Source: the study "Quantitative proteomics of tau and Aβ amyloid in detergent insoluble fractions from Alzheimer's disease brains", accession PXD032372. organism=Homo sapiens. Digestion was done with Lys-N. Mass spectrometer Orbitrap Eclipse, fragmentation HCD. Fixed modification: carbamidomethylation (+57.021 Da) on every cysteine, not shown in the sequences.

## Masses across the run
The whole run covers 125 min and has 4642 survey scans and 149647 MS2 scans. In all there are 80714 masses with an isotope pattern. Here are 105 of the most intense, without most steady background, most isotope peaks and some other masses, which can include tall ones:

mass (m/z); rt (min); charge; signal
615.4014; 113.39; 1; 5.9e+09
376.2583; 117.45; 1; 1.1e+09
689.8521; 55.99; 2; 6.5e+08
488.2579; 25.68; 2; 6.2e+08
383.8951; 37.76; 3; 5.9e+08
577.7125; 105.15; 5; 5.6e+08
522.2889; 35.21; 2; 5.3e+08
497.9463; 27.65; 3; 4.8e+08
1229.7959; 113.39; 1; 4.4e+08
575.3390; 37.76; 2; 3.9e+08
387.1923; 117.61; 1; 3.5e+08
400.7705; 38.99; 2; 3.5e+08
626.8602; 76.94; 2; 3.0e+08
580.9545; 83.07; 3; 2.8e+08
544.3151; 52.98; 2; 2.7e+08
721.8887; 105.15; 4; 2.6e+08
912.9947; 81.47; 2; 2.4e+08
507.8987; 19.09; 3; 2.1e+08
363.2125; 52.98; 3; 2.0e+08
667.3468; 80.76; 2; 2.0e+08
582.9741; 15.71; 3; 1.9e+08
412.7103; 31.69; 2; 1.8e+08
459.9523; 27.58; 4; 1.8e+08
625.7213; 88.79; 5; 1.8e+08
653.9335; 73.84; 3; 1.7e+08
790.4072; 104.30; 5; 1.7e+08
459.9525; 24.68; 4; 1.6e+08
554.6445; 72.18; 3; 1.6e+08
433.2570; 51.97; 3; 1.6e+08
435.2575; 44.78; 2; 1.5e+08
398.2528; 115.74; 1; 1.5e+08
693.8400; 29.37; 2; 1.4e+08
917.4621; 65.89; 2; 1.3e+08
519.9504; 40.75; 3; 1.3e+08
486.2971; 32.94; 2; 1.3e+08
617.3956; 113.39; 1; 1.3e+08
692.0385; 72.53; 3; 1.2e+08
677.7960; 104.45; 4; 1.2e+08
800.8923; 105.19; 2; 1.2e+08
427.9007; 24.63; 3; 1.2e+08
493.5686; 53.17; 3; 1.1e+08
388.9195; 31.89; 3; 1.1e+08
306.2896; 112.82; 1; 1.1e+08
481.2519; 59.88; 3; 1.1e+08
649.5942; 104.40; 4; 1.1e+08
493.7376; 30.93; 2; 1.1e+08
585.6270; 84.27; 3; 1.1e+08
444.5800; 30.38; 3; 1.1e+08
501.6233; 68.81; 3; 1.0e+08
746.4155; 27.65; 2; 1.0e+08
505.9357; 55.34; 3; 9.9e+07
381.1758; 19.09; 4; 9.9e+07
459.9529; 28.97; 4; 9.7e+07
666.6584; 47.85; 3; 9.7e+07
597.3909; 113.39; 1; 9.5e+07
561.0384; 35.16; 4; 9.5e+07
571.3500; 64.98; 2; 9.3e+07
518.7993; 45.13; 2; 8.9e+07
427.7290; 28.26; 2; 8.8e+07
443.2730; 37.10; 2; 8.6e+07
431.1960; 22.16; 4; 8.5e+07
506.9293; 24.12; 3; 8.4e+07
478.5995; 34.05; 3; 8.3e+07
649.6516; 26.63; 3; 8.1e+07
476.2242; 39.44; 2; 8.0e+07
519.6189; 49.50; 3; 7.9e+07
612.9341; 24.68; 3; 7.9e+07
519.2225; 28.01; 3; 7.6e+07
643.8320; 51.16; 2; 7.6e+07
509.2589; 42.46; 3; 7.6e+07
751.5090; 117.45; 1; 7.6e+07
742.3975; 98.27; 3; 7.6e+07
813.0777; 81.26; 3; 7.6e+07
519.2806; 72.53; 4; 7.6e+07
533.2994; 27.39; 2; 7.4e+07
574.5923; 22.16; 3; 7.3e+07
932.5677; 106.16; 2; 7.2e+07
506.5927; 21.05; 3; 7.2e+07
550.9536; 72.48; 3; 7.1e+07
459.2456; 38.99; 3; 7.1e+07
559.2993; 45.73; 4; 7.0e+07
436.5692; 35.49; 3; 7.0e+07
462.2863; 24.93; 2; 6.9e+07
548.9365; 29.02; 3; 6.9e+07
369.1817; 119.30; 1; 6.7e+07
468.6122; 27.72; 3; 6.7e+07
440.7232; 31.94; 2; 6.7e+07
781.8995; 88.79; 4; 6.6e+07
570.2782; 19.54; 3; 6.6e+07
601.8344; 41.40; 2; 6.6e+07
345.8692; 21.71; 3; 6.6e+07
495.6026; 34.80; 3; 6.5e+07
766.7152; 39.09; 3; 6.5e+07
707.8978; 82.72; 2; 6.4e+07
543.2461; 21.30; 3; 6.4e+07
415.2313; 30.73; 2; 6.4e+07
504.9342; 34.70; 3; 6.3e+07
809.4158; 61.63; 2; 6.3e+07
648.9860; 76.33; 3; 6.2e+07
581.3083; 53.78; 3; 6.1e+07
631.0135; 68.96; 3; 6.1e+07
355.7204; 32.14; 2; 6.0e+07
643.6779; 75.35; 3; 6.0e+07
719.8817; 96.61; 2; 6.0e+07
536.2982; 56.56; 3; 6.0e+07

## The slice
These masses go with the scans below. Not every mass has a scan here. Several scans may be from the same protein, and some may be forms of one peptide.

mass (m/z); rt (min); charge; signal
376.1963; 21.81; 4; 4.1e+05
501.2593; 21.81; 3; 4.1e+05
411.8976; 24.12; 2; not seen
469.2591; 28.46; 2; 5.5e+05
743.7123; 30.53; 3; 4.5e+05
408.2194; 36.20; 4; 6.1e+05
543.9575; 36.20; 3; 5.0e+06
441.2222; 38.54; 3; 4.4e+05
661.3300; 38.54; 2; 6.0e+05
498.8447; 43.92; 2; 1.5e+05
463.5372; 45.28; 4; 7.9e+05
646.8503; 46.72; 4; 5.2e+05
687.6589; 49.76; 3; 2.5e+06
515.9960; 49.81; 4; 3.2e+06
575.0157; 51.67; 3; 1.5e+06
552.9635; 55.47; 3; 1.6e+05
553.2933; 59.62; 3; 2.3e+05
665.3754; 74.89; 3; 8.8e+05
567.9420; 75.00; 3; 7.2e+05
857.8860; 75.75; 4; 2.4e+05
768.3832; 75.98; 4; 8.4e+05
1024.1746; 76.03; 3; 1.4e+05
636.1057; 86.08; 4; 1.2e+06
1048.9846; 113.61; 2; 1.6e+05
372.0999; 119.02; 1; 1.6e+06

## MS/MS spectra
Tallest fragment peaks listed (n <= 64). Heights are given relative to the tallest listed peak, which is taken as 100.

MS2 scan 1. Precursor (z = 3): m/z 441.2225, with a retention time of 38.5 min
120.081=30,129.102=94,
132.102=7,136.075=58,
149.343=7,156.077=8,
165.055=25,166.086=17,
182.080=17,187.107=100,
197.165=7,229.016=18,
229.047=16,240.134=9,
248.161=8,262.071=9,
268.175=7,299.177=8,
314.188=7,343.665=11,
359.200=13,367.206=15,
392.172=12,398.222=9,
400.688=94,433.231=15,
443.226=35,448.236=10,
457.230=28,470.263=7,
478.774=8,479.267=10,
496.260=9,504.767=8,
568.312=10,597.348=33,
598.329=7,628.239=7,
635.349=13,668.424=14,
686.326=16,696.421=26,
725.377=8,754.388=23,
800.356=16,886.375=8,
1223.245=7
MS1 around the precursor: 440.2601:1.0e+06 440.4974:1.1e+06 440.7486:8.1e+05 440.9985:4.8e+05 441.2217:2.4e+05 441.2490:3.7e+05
Explained peaks:
182.080: y(1)
686.326: b(5)
343.665: b(5)²⁺
800.356: b(6)
400.688: b(6)²⁺
457.230: b(7)²⁺
240.134: b(2)-NH3
120.081: b(2)-H2O²⁺
392.172: b(6)-NH3²⁺
504.767: b(8)-H2O²⁺
136.075: imm Y
Candidates:
* KQYEHNIINY (0.90)
From: Alpha-actinin-2 (ACTN2, P35609)

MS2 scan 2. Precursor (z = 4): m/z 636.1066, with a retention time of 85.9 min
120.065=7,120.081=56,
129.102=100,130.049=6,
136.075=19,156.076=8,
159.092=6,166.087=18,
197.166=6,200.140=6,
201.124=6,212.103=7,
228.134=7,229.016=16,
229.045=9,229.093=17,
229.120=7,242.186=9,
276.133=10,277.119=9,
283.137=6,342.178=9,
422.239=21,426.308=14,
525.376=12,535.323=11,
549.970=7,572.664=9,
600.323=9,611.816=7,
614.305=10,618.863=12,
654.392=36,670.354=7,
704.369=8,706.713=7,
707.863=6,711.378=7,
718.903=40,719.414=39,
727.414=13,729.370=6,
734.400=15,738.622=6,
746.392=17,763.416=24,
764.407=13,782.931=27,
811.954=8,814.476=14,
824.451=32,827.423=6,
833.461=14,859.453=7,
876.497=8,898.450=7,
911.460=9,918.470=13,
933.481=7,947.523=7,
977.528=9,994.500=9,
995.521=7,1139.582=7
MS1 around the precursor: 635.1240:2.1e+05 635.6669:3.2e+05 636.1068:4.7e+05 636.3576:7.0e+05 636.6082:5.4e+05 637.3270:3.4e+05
Explained peaks:
166.087: y(1)
422.239: y(3)
535.323: y(4)
763.416: y(6)
876.497: y(7)
977.528: y(8)
200.140: b(2)
426.308: b(4)
525.376: b(5)
618.863: b(11)²⁺
654.392: b(12)²⁺
718.903: b(13)²⁺
782.931: b(14)²⁺
833.461: b(15)²⁺
276.133: y(2)-H2O
277.119: y(2)-NH3
746.392: y(6)-NH3
859.453: y(7)-NH3
824.451: b(15)-H2O²⁺
995.521: b(18)-NH3²⁺
201.124: int VE-CO
228.134: int LN
229.093: int NN
229.120: int VE
242.186: int IK
342.178: int LNN
120.081: imm F
Candidates:
* KALIVEPSRELAEQTLNNIKQF (0.99)
From: ATP-dependent RNA helicase DDX1 (DDX1, Q92499)

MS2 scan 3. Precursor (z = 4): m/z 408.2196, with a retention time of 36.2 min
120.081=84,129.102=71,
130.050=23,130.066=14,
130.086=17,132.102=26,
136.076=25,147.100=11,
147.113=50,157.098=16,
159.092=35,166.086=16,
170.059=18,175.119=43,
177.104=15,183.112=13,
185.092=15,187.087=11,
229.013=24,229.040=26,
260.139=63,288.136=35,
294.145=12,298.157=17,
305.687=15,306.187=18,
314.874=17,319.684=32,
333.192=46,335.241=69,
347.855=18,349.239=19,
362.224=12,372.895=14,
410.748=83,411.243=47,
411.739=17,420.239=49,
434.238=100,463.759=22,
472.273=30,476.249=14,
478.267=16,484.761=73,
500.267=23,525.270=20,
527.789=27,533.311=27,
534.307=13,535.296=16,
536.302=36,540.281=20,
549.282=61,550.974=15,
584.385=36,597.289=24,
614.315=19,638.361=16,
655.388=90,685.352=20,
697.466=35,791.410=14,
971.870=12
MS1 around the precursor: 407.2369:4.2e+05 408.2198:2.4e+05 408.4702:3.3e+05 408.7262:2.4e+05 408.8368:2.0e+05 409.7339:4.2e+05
Explained peaks:
147.113: y(1)
333.192: y(2)
434.238: y(3)
533.311: y(4)
655.388: b(5)
420.239: b(7)²⁺
484.761: b(8)²⁺
549.282: b(9)²⁺
129.102: y(1)-H2O
130.086: y(1)-NH3
638.361: b(5)-NH3
319.684: b(5)-NH3²⁺
476.249: b(8)-NH3²⁺
540.281: b(9)-H2O²⁺
159.092: imm W
Candidates:
* KRELQPSEEVTWK (0.99)
From: NADH dehydrogenase [ubiquinone] 1 beta subcomplex subunit 1 (NDUFB1, O75438)

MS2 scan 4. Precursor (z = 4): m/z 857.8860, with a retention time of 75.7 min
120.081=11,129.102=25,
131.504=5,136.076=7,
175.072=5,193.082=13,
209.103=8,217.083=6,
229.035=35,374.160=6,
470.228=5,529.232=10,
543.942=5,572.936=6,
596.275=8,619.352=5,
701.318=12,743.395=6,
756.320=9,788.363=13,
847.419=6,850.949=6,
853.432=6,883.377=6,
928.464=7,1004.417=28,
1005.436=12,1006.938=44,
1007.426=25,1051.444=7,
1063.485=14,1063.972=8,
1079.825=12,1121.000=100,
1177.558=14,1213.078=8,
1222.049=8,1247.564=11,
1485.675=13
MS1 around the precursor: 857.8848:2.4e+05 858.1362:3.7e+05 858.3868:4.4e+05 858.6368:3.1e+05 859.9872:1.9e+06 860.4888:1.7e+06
Explained peaks:
193.082: y(2)
529.232: y(5)
701.318: y(7)
788.363: y(8)
1004.417: y(10)
928.464: b(8)
1485.675: b(13)
1006.938: b(18)²⁺
1063.485: b(19)²⁺
1121.000: b(20)²⁺
1177.558: b(21)²⁺
1213.078: b(22)²⁺
175.072: y(2)-H2O
1247.564: b(23)-H2O²⁺
209.103: int AH
217.083: int SE
120.081: imm F
Candidates:
* KLAEEEDLFDSAHPEEGDLDLASESTAHAQSS (0.90)
From: Scaffold attachment factor B1 (SAFB, Q15424) (or a close relative)

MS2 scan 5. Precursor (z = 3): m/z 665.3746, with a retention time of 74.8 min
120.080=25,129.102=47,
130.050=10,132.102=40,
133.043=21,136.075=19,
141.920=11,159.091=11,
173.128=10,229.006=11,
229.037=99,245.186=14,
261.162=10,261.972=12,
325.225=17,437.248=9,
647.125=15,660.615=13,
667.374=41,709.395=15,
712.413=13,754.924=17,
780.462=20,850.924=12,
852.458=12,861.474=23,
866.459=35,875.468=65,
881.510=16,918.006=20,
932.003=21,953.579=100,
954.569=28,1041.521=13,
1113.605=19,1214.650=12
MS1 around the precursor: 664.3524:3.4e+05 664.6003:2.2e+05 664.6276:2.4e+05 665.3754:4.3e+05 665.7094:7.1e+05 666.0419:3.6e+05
Explained peaks:
132.102: y(1)
245.186: y(2)
953.579: y(9)
1113.605: y(10)
1214.650: y(11)
325.225: b(3)
667.374: b(7)
780.462: b(8)
881.510: b(9)
1041.521: b(10)
754.924: b(14)²⁺
875.468: b(17)²⁺
932.003: b(18)²⁺
866.459: b(17)-H2O²⁺
133.043: imm C(cam)
Candidates:
* KPVSPGTITCPLRTPGSLL (0.90)
From: APC membrane recruitment protein 2 (AMER2, Q8N7J2)

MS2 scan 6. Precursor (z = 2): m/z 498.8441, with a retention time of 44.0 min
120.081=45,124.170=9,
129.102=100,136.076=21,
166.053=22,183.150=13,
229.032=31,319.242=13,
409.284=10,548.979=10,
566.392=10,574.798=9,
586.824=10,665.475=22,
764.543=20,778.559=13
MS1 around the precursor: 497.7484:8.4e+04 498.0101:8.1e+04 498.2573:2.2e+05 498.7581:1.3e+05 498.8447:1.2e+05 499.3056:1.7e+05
Explained peaks:
566.392: b(5)
665.475: b(6)
764.543: b(7)
Candidates:
* KKPIVVVLT (0.90)
From: Rho GTPase-activating protein 35 (ARHGAP35, Q9NRY4)

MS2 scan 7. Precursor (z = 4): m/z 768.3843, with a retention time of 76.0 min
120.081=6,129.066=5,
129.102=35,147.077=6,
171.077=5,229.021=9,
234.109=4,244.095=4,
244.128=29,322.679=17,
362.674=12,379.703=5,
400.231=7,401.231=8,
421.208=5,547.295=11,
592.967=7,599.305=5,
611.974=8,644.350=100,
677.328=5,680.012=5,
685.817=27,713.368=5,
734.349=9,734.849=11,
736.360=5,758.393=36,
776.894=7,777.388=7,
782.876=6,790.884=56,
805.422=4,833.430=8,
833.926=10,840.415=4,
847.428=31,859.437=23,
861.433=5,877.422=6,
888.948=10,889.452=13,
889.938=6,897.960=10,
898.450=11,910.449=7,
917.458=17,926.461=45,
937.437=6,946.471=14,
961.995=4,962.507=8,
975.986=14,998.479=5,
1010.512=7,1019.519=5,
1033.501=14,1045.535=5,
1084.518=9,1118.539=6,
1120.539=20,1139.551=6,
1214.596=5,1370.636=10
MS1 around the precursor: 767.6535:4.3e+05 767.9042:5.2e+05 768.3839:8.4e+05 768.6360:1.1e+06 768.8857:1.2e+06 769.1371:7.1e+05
Explained peaks:
147.077: y(1)
244.128: y(2)
400.231: y(3)
547.295: y(4)
644.350: y(5)
322.679: y(5)²⁺
758.393: y(6)
379.703: y(6)²⁺
859.437: y(7)
946.471: y(8)
1033.501: y(9)
1120.539: y(10)
736.360: y(26)⁴⁺
1118.539: b(9)
1370.636: b(11)
685.817: b(11)²⁺
734.349: b(12)²⁺
790.884: b(13)²⁺
847.428: b(14)²⁺
897.960: b(15)²⁺
926.461: b(16)²⁺
975.986: b(17)²⁺
1019.519: b(18)²⁺
680.012: b(18)³⁺
129.066: y(1)-H2O
120.081: b(2)-H2O²⁺
888.948: b(15)-H2O²⁺
917.458: b(16)-H2O²⁺
1010.512: b(18)-H2O²⁺
401.231: int PFR
734.849: b(12)²⁺+i
889.452: b(15)-H2O²⁺+i
Candidates:
* KQFCLQNAQHDPLLTGVSSSTNPFRPQ (0.99)
From: Guanine nucleotide-binding protein G(I)/G(S)/G(O) subunit gamma-5 (GNG5, P63218) (or a close relative)

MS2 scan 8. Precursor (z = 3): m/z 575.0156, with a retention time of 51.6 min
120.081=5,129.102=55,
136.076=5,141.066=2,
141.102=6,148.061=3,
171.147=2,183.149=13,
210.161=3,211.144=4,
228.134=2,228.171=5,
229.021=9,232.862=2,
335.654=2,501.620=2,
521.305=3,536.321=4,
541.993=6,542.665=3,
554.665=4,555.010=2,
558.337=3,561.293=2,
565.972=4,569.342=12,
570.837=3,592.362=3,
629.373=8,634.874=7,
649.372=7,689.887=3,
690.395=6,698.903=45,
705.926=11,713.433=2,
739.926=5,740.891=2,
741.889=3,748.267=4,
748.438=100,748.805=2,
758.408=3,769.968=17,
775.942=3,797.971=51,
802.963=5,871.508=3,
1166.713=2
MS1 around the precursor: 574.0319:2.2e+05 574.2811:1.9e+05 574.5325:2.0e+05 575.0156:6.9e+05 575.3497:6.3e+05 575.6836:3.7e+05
Explained peaks:
558.337: y(5)
629.373: y(6)
758.408: y(7)
871.508: y(8)
570.837: y(10)²⁺
634.874: y(11)²⁺
698.903: y(12)²⁺
748.438: y(13)²⁺
797.971: y(14)²⁺
228.171: b(2)
689.887: y(12)-H2O²⁺
690.395: y(12)-NH3²⁺
739.926: y(13)-NH3²⁺
210.161: b(2)-H2O
211.144: b(2)-NH3
569.342: prec-NH3³⁺
228.134: int VQ
Candidates:
* KVVQQLRLEAGLNRV (0.99)
From: Guanine nucleotide-binding protein G(I)/G(S)/G(O) subunit gamma-5 (GNG5, P63218)

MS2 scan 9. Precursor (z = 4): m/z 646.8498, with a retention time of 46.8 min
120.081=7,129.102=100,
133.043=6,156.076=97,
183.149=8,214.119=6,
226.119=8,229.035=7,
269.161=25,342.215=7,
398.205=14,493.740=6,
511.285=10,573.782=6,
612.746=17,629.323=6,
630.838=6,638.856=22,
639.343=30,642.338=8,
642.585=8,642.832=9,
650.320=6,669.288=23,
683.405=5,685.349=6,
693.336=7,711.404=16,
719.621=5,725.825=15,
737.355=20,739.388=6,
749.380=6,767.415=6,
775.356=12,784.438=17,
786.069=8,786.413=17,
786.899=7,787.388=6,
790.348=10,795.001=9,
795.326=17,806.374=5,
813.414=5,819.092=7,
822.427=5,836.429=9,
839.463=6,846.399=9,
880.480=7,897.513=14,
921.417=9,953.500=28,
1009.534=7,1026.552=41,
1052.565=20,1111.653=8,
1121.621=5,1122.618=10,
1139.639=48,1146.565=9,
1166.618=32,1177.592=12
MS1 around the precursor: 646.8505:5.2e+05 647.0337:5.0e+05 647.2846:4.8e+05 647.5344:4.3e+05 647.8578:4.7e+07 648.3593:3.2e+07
Explained peaks:
806.374: y(7)
921.417: y(8)
1146.565: y(10)
573.782: y(10)²⁺
737.355: y(13)²⁺
786.899: y(14)²⁺
836.429: y(15)²⁺
786.069: y(22)³⁺
819.092: y(23)³⁺
683.405: b(7)
767.415: b(8)-NH3
642.338: prec-NH3⁴⁺
133.043: imm C(cam)
642.585: prec-NH3⁴⁺+i
642.832: prec-NH3⁴⁺+2i
Candidates:
* KVAAALETKVVPETPKDTRCVEAA with an M+1 precursor (0.90)
From: APC membrane recruitment protein 2 (AMER2, Q8N7J2)

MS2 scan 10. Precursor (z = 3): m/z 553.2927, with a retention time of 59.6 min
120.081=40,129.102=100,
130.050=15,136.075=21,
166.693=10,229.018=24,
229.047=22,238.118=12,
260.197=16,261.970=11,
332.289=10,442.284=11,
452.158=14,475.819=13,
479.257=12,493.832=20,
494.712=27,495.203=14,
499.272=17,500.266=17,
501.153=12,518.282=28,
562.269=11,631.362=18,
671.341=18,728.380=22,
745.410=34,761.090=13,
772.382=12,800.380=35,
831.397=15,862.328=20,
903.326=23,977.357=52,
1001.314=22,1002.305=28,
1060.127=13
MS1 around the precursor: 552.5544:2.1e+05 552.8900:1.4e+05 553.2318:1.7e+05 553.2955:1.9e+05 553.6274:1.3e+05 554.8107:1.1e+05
Explained peaks:
260.197: y(2)
518.282: y(4)
631.362: y(5)
745.410: y(6)
671.341: b(6)
800.380: b(7)
129.102: y(1)-H2O
500.266: y(4)-H2O
728.380: y(6)-NH3
120.081: b(2)-H2O²⁺
772.382: a(7)
Candidates:
* KQLEN[Deamidated]GEINIEELK (0.75)
* KQ[Deamidated]LENGEINIEELK (0.10)
Same sequence; the site is what is uncertain.
From: Dual specificity calcium/calmodulin-dependent 3',5'-cyclic nucleotide phosphodiesterase 1B (PDE1B, Q01064)

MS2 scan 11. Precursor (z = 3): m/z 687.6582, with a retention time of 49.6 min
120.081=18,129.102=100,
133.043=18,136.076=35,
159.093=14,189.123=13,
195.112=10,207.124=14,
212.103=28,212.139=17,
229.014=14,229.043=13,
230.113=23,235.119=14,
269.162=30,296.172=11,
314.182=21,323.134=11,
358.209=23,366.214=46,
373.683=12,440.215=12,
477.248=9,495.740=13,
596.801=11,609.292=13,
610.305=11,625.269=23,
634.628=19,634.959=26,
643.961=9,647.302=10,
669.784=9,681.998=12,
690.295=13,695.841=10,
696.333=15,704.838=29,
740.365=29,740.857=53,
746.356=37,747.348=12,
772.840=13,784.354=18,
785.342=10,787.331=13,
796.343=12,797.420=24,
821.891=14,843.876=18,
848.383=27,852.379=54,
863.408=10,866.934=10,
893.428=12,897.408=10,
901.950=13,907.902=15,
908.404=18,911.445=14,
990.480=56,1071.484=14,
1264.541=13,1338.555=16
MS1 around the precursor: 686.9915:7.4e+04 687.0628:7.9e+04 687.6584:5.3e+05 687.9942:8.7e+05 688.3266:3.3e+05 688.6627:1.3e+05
Explained peaks:
269.162: y(2)
366.214: y(3)
609.292: y(5)
746.356: y(6)
373.683: y(6)²⁺
893.428: y(7)
990.480: y(8)
495.740: y(8)²⁺
1264.541: y(10)
690.295: y(11)²⁺
852.379: y(14)²⁺
358.209: b(3)
797.420: b(7)
911.445: b(8)
1071.484: b(9)
784.354: b(13)²⁺
848.383: b(14)²⁺
477.248: y(4)-NH3
843.876: y(14)-NH3²⁺
907.902: y(15)-NH3²⁺
212.139: b(2)-H2O
440.215: int PNLD
625.269: int PFHDQ
120.081: imm F
133.043: imm C(cam)
908.404: y(15)-NH3²⁺+i
Candidates:
* KTQPNLDNCPFHDQPHL (0.99)
From: Cystatin-C (CST3, P01034)

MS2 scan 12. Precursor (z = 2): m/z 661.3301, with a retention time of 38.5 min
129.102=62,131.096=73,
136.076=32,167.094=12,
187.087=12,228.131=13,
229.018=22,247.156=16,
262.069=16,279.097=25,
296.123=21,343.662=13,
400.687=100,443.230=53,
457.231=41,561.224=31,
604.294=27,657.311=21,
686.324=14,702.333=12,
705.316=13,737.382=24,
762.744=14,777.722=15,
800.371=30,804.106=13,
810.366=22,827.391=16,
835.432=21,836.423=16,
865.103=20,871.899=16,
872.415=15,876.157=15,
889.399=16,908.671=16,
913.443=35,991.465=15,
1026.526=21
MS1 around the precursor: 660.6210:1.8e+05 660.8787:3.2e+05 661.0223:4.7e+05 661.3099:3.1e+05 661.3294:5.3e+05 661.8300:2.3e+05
Same neutral mass as scan 1, in a different charge state and at about the same time. Recurring here: that scan's b(5), b(5)²⁺, b(6), b(6)²⁺ and b(7)²⁺.
Explained peaks:
296.123: y(2)
686.324: b(5)
343.662: b(5)²⁺
800.371: b(6)
400.687: b(6)²⁺
913.443: b(7)
457.231: b(7)²⁺
1026.526: b(8)
279.097: y(2)-NH3
136.076: imm Y
Candidates:
* KQYEHNIINY (0.90)
From: Alpha-actinin-2 (ACTN2, P35609)

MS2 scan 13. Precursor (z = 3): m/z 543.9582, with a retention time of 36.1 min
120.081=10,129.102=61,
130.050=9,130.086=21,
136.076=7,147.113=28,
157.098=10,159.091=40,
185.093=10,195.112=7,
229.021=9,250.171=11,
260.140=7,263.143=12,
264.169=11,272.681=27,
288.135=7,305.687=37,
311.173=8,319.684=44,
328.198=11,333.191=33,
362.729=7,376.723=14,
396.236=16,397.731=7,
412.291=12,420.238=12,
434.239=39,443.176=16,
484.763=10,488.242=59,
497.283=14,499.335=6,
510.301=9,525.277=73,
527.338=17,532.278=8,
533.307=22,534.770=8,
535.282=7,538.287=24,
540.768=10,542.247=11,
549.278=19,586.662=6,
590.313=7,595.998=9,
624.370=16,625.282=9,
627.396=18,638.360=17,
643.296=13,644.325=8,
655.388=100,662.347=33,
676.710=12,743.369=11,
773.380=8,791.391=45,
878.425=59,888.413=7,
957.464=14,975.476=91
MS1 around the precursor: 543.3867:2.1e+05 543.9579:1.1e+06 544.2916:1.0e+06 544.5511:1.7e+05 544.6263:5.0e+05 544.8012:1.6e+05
Same neutral mass as scan 3, in a different charge state and at about the same time. The peaks in common include that scan's b(5), b(7)²⁺, b(8)²⁺, b(9)²⁺, y(1), y(2), y(3) and y(4).
Explained peaks:
147.113: y(1)
333.191: y(2)
434.239: y(3)
533.307: y(4)
662.347: y(5)
791.391: y(6)
878.425: y(7)
975.476: y(8)
488.242: y(8)²⁺
264.169: b(4)²⁺
655.388: b(5)
328.198: b(5)²⁺
376.723: b(6)²⁺
420.238: b(7)²⁺
484.763: b(8)²⁺
549.278: b(9)²⁺
129.102: y(1)-H2O
130.086: y(1)-NH3
773.380: y(6)-H2O
957.464: y(8)-H2O
396.236: b(3)-H2O
510.301: b(4)-NH3
638.360: b(5)-NH3
319.684: b(5)-NH3²⁺
540.768: b(9)-NH3²⁺
627.396: a(5)
157.098: int PS-CO
185.093: int PS
260.140: int TW-CO
288.135: int TW
443.176: int PSEE
542.247: int PSEEV
643.296: int PSEEVT
159.091: imm W
Candidates:
* KRELQPSEEVTWK (0.99)
From: NADH dehydrogenase [ubiquinone] 1 beta subcomplex subunit 1 (NDUFB1, O75438)

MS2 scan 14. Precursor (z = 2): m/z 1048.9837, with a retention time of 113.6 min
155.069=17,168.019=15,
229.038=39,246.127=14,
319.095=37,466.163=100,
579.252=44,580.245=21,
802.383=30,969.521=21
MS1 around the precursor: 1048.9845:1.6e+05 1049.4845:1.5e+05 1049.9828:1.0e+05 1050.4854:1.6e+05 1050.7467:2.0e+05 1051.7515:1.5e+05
Explained peaks:
802.383: y(7)
319.095: b(2)
466.163: b(3)
579.252: b(4)
Candidates:
* [Acetyl]-M[Oxidation]EFLLGNPFSTPVGQCLE (0.60)
* another sequence or form (0.40)
From: TOM1-like protein 2 (TOM1L2, Q6ZVM7), if the peptide is right

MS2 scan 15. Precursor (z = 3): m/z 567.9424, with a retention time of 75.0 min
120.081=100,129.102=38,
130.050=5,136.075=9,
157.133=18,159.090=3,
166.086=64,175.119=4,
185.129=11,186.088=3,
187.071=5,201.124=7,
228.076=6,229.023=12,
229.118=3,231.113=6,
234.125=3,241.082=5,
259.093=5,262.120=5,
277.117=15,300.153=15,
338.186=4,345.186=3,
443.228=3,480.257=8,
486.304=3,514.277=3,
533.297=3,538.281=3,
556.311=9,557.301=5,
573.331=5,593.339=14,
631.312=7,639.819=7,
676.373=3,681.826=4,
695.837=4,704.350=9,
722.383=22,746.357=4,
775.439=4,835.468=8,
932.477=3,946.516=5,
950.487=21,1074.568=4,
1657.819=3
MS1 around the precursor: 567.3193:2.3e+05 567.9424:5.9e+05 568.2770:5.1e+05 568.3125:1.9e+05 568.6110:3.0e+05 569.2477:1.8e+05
Explained peaks:
166.086: y(1)
443.228: b(4)
556.311: b(5)
639.819: b(11)²⁺
704.350: b(12)²⁺
277.117: y(2)-H2O
1074.568: b(9)-H2O
538.281: b(9)-NH3²⁺
631.312: b(11)-NH3²⁺
695.837: b(12)-NH3²⁺
186.088: int NA
187.071: int GE
234.125: int FN-CO
241.082: int EE-H2O
259.093: int EE
262.120: int FN
120.081: imm F
Candidates:
* KNAELKFNFGEEEF (0.90)
From: ATP-dependent RNA helicase DDX1 (DDX1, Q92499)

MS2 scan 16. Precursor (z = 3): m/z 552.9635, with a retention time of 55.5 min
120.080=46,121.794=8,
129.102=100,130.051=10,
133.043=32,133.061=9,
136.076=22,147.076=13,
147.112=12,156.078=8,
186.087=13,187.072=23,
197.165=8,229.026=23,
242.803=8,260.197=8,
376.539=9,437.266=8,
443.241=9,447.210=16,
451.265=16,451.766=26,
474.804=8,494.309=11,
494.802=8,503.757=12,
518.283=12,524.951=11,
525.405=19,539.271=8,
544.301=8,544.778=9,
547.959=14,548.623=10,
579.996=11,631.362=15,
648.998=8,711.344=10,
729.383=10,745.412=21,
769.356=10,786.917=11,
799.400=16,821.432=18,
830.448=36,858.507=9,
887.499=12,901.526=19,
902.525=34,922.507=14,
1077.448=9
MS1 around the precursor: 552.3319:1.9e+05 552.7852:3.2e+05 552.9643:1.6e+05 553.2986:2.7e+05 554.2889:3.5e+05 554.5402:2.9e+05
Explained peaks:
147.112: y(1)
260.197: y(2)
518.283: y(4)
631.362: y(5)
745.412: y(6)
858.507: y(7)
799.400: b(7)
129.102: y(1)-H2O
120.080: b(2)-H2O²⁺
Candidates:
* KQLENGEINIEELK (0.90)
From: Dual specificity calcium/calmodulin-dependent 3',5'-cyclic nucleotide phosphodiesterase 1B (PDE1B, Q01064)

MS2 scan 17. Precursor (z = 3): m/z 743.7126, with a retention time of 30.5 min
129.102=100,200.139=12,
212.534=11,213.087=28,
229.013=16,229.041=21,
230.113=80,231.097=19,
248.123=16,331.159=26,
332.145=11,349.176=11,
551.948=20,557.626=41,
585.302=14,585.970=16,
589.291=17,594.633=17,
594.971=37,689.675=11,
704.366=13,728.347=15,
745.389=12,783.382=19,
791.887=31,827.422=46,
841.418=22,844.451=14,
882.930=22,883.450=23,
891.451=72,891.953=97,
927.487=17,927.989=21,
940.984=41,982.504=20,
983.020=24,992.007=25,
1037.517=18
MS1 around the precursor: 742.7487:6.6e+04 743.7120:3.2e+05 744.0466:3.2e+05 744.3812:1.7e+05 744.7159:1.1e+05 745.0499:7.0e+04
Explained peaks:
248.123: y(2)
349.176: y(3)
200.139: b(2)
745.389: b(7)
844.451: b(8)
827.422: b(16)²⁺
891.451: b(17)²⁺
940.984: b(18)²⁺
230.113: y(2)-H2O
231.097: y(2)-NH3
331.159: y(3)-H2O
332.145: y(3)-NH3
783.382: b(15)-NH3²⁺
882.930: b(17)-NH3²⁺
982.504: b(19)-H2O²⁺
213.087: int PD
891.953: b(17)²⁺+i
Candidates:
* KAPDGYIVKSQHSGNAQVTQT (0.90)
From: ATP-dependent RNA helicase DDX1 (DDX1, Q92499)

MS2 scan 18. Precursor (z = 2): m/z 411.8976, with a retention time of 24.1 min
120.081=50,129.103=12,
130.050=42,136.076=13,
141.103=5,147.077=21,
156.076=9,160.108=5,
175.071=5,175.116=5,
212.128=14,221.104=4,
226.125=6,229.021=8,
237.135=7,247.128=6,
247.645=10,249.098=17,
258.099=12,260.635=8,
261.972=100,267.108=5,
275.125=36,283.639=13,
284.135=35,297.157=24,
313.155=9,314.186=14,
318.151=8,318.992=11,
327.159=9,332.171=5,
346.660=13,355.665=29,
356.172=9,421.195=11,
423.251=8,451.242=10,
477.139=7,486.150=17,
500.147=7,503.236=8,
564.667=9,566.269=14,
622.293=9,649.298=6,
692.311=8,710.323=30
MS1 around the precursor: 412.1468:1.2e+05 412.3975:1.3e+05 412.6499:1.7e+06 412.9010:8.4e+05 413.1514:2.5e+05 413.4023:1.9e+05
Explained peaks: nothing assigned
Candidates: unassigned

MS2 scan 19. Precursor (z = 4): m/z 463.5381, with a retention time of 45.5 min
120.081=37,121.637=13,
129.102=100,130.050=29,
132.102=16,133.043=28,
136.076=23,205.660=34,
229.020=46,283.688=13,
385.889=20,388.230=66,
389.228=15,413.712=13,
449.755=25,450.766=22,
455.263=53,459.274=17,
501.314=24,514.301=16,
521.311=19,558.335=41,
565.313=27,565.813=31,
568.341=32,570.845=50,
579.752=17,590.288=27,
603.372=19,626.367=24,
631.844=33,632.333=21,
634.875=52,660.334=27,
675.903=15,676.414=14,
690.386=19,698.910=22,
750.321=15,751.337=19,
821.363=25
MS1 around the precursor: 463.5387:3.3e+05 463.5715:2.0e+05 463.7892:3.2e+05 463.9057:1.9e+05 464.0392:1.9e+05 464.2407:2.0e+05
Compared with scan 8, this peptide measures about 128.10 Da heavier. Shared peaks include scan 8's y(5), y(10)²⁺, y(11)²⁺ and y(12)²⁺.
Explained peaks:
388.230: y(3)
501.314: y(4)
558.335: y(5)
514.301: y(9)²⁺
570.845: y(10)²⁺
634.875: y(11)²⁺
698.910: y(12)²⁺
129.102: b(2)²⁺
626.367: y(11)-NH3²⁺
690.386: y(12)-NH3²⁺
283.688: b(5)-NH3²⁺
603.372: b(10)-NH3²⁺
455.263: int VVQQ
Candidates:
* KKVVQQLRLEAGLNRV (0.99)
From: Guanine nucleotide-binding protein G(I)/G(S)/G(O) subunit gamma-5 (GNG5, P63218)

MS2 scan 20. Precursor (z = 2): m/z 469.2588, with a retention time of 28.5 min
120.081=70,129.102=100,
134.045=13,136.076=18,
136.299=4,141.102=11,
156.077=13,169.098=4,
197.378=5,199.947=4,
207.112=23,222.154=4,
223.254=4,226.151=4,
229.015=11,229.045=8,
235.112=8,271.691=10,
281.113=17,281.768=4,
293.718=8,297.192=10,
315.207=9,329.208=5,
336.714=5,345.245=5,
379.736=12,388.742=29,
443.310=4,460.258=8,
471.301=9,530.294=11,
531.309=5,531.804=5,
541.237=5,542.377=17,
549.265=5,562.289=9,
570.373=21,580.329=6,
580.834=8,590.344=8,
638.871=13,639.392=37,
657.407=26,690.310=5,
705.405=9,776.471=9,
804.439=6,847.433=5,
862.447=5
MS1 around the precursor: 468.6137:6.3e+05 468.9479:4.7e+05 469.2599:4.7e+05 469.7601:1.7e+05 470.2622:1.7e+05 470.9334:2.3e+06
Explained peaks:
134.045: y(1)
281.113: y(2)
471.301: b(4)
570.373: b(5)
657.407: b(6)
329.208: b(6)²⁺
639.392: b(6)-H2O
443.310: a(4)
542.377: a(5)
460.258: prec-H2O²⁺
120.081: imm F
Candidates:
* KRSVVSFD (0.85)
* another sequence or form (0.15)
From: Scaffold attachment factor B1 (SAFB, Q15424)

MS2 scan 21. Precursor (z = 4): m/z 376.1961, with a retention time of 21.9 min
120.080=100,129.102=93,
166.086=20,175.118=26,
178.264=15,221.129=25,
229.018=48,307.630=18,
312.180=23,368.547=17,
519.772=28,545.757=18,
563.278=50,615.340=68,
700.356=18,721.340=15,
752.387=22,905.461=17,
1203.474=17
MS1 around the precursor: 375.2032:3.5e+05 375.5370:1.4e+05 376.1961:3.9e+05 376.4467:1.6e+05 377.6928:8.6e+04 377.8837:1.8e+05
Explained peaks:
175.118: y(1)
312.180: y(2)
615.340: y(5)
752.387: y(6)
519.772: y(9)²⁺
563.278: y(10)²⁺
120.080: imm F
Candidates:
* KTFSGQTHGFVHR (0.99)
From: Carboxymethylenebutenolidase homolog (CMBL, Q96DG6)

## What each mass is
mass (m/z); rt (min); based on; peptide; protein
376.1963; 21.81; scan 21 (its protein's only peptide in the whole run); KTFSGQTHGFVHR; CMBL (rests on one peptide)
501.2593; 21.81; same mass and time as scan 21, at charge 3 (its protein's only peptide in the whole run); KTFSGQTHGFVHR; CMBL (rests on one peptide)
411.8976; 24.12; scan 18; unlabelled; -
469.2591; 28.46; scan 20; KRSVVSFD; SAFB
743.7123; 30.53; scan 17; KAPDGYIVKSQHSGNAQVTQT; DDX1
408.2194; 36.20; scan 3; KRELQPSEEVTWK; NDUFB1
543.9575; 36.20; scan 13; KRELQPSEEVTWK; NDUFB1
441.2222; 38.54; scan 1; KQYEHNIINY; ACTN2
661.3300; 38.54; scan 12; KQYEHNIINY; ACTN2
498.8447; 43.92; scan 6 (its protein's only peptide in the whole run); KKPIVVVLT; ARHGAP35 (rests on one peptide)
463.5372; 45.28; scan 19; KKVVQQLRLEAGLNRV; GNG5
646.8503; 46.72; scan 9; KVAAALETKVVPETPKDTRCVEAA with an M+1 precursor; AMER2
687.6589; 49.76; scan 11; KTQPNLDNCPFHDQPHL; CST3
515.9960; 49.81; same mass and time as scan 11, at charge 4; KTQPNLDNCPFHDQPHL; CST3
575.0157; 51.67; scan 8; KVVQQLRLEAGLNRV; GNG5
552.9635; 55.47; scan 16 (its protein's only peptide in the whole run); KQLENGEINIEELK; PDE1B (rests on one peptide)
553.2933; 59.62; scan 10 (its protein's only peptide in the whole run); KQLEN[Deamidated]GEINIEELK (site uncertain); PDE1B (rests on one peptide)
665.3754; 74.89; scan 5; KPVSPGTITCPLRTPGSLL; AMER2
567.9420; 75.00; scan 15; KNAELKFNFGEEEF; DDX1
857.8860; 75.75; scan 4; KLAEEEDLFDSAHPEEGDLDLASESTAHAQSS; SAFB (or a close relative)
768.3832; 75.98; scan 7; KQFCLQNAQHDPLLTGVSSSTNPFRPQ; GNG5 (or a close relative)
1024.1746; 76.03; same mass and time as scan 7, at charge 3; KQFCLQNAQHDPLLTGVSSSTNPFRPQ; GNG5 (or a close relative)
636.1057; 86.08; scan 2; KALIVEPSRELAEQTLNNIKQF; DDX1
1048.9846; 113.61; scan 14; [Acetyl]-M[Oxidation]EFLLGNPFSTPVGQCLE (uncertain); TOM1L2, if the peptide is right
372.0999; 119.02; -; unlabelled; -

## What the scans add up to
- Scans 2, 15 and 17: 3 peptides of ATP-dependent RNA helicase DDX1 (DDX1, Q92499). These scans cover residues 234-247, 260-280 and 288-309 of its 740 residues.
- Scans 4 and 20: 2 peptides of Scaffold attachment factor B1 (SAFB, Q15424). These scans cover residues 253-284 and 599-606 of its 915 residues. 1 of the peptides could also come from a close relative.
- Scans 5 and 9: 2 peptides of APC membrane recruitment protein 2 (AMER2, Q8N7J2). These scans cover residues 459-482 and 585-603 of its 671 residues.
- Scans 7, 8 and 19: 3 peptides of Guanine nucleotide-binding protein G(I)/G(S)/G(O) subunit gamma-5 (GNG5, P63218). These scans cover residues 11-26 and 36-62 of its 68 residues. 1 of the peptides could also come from a close relative.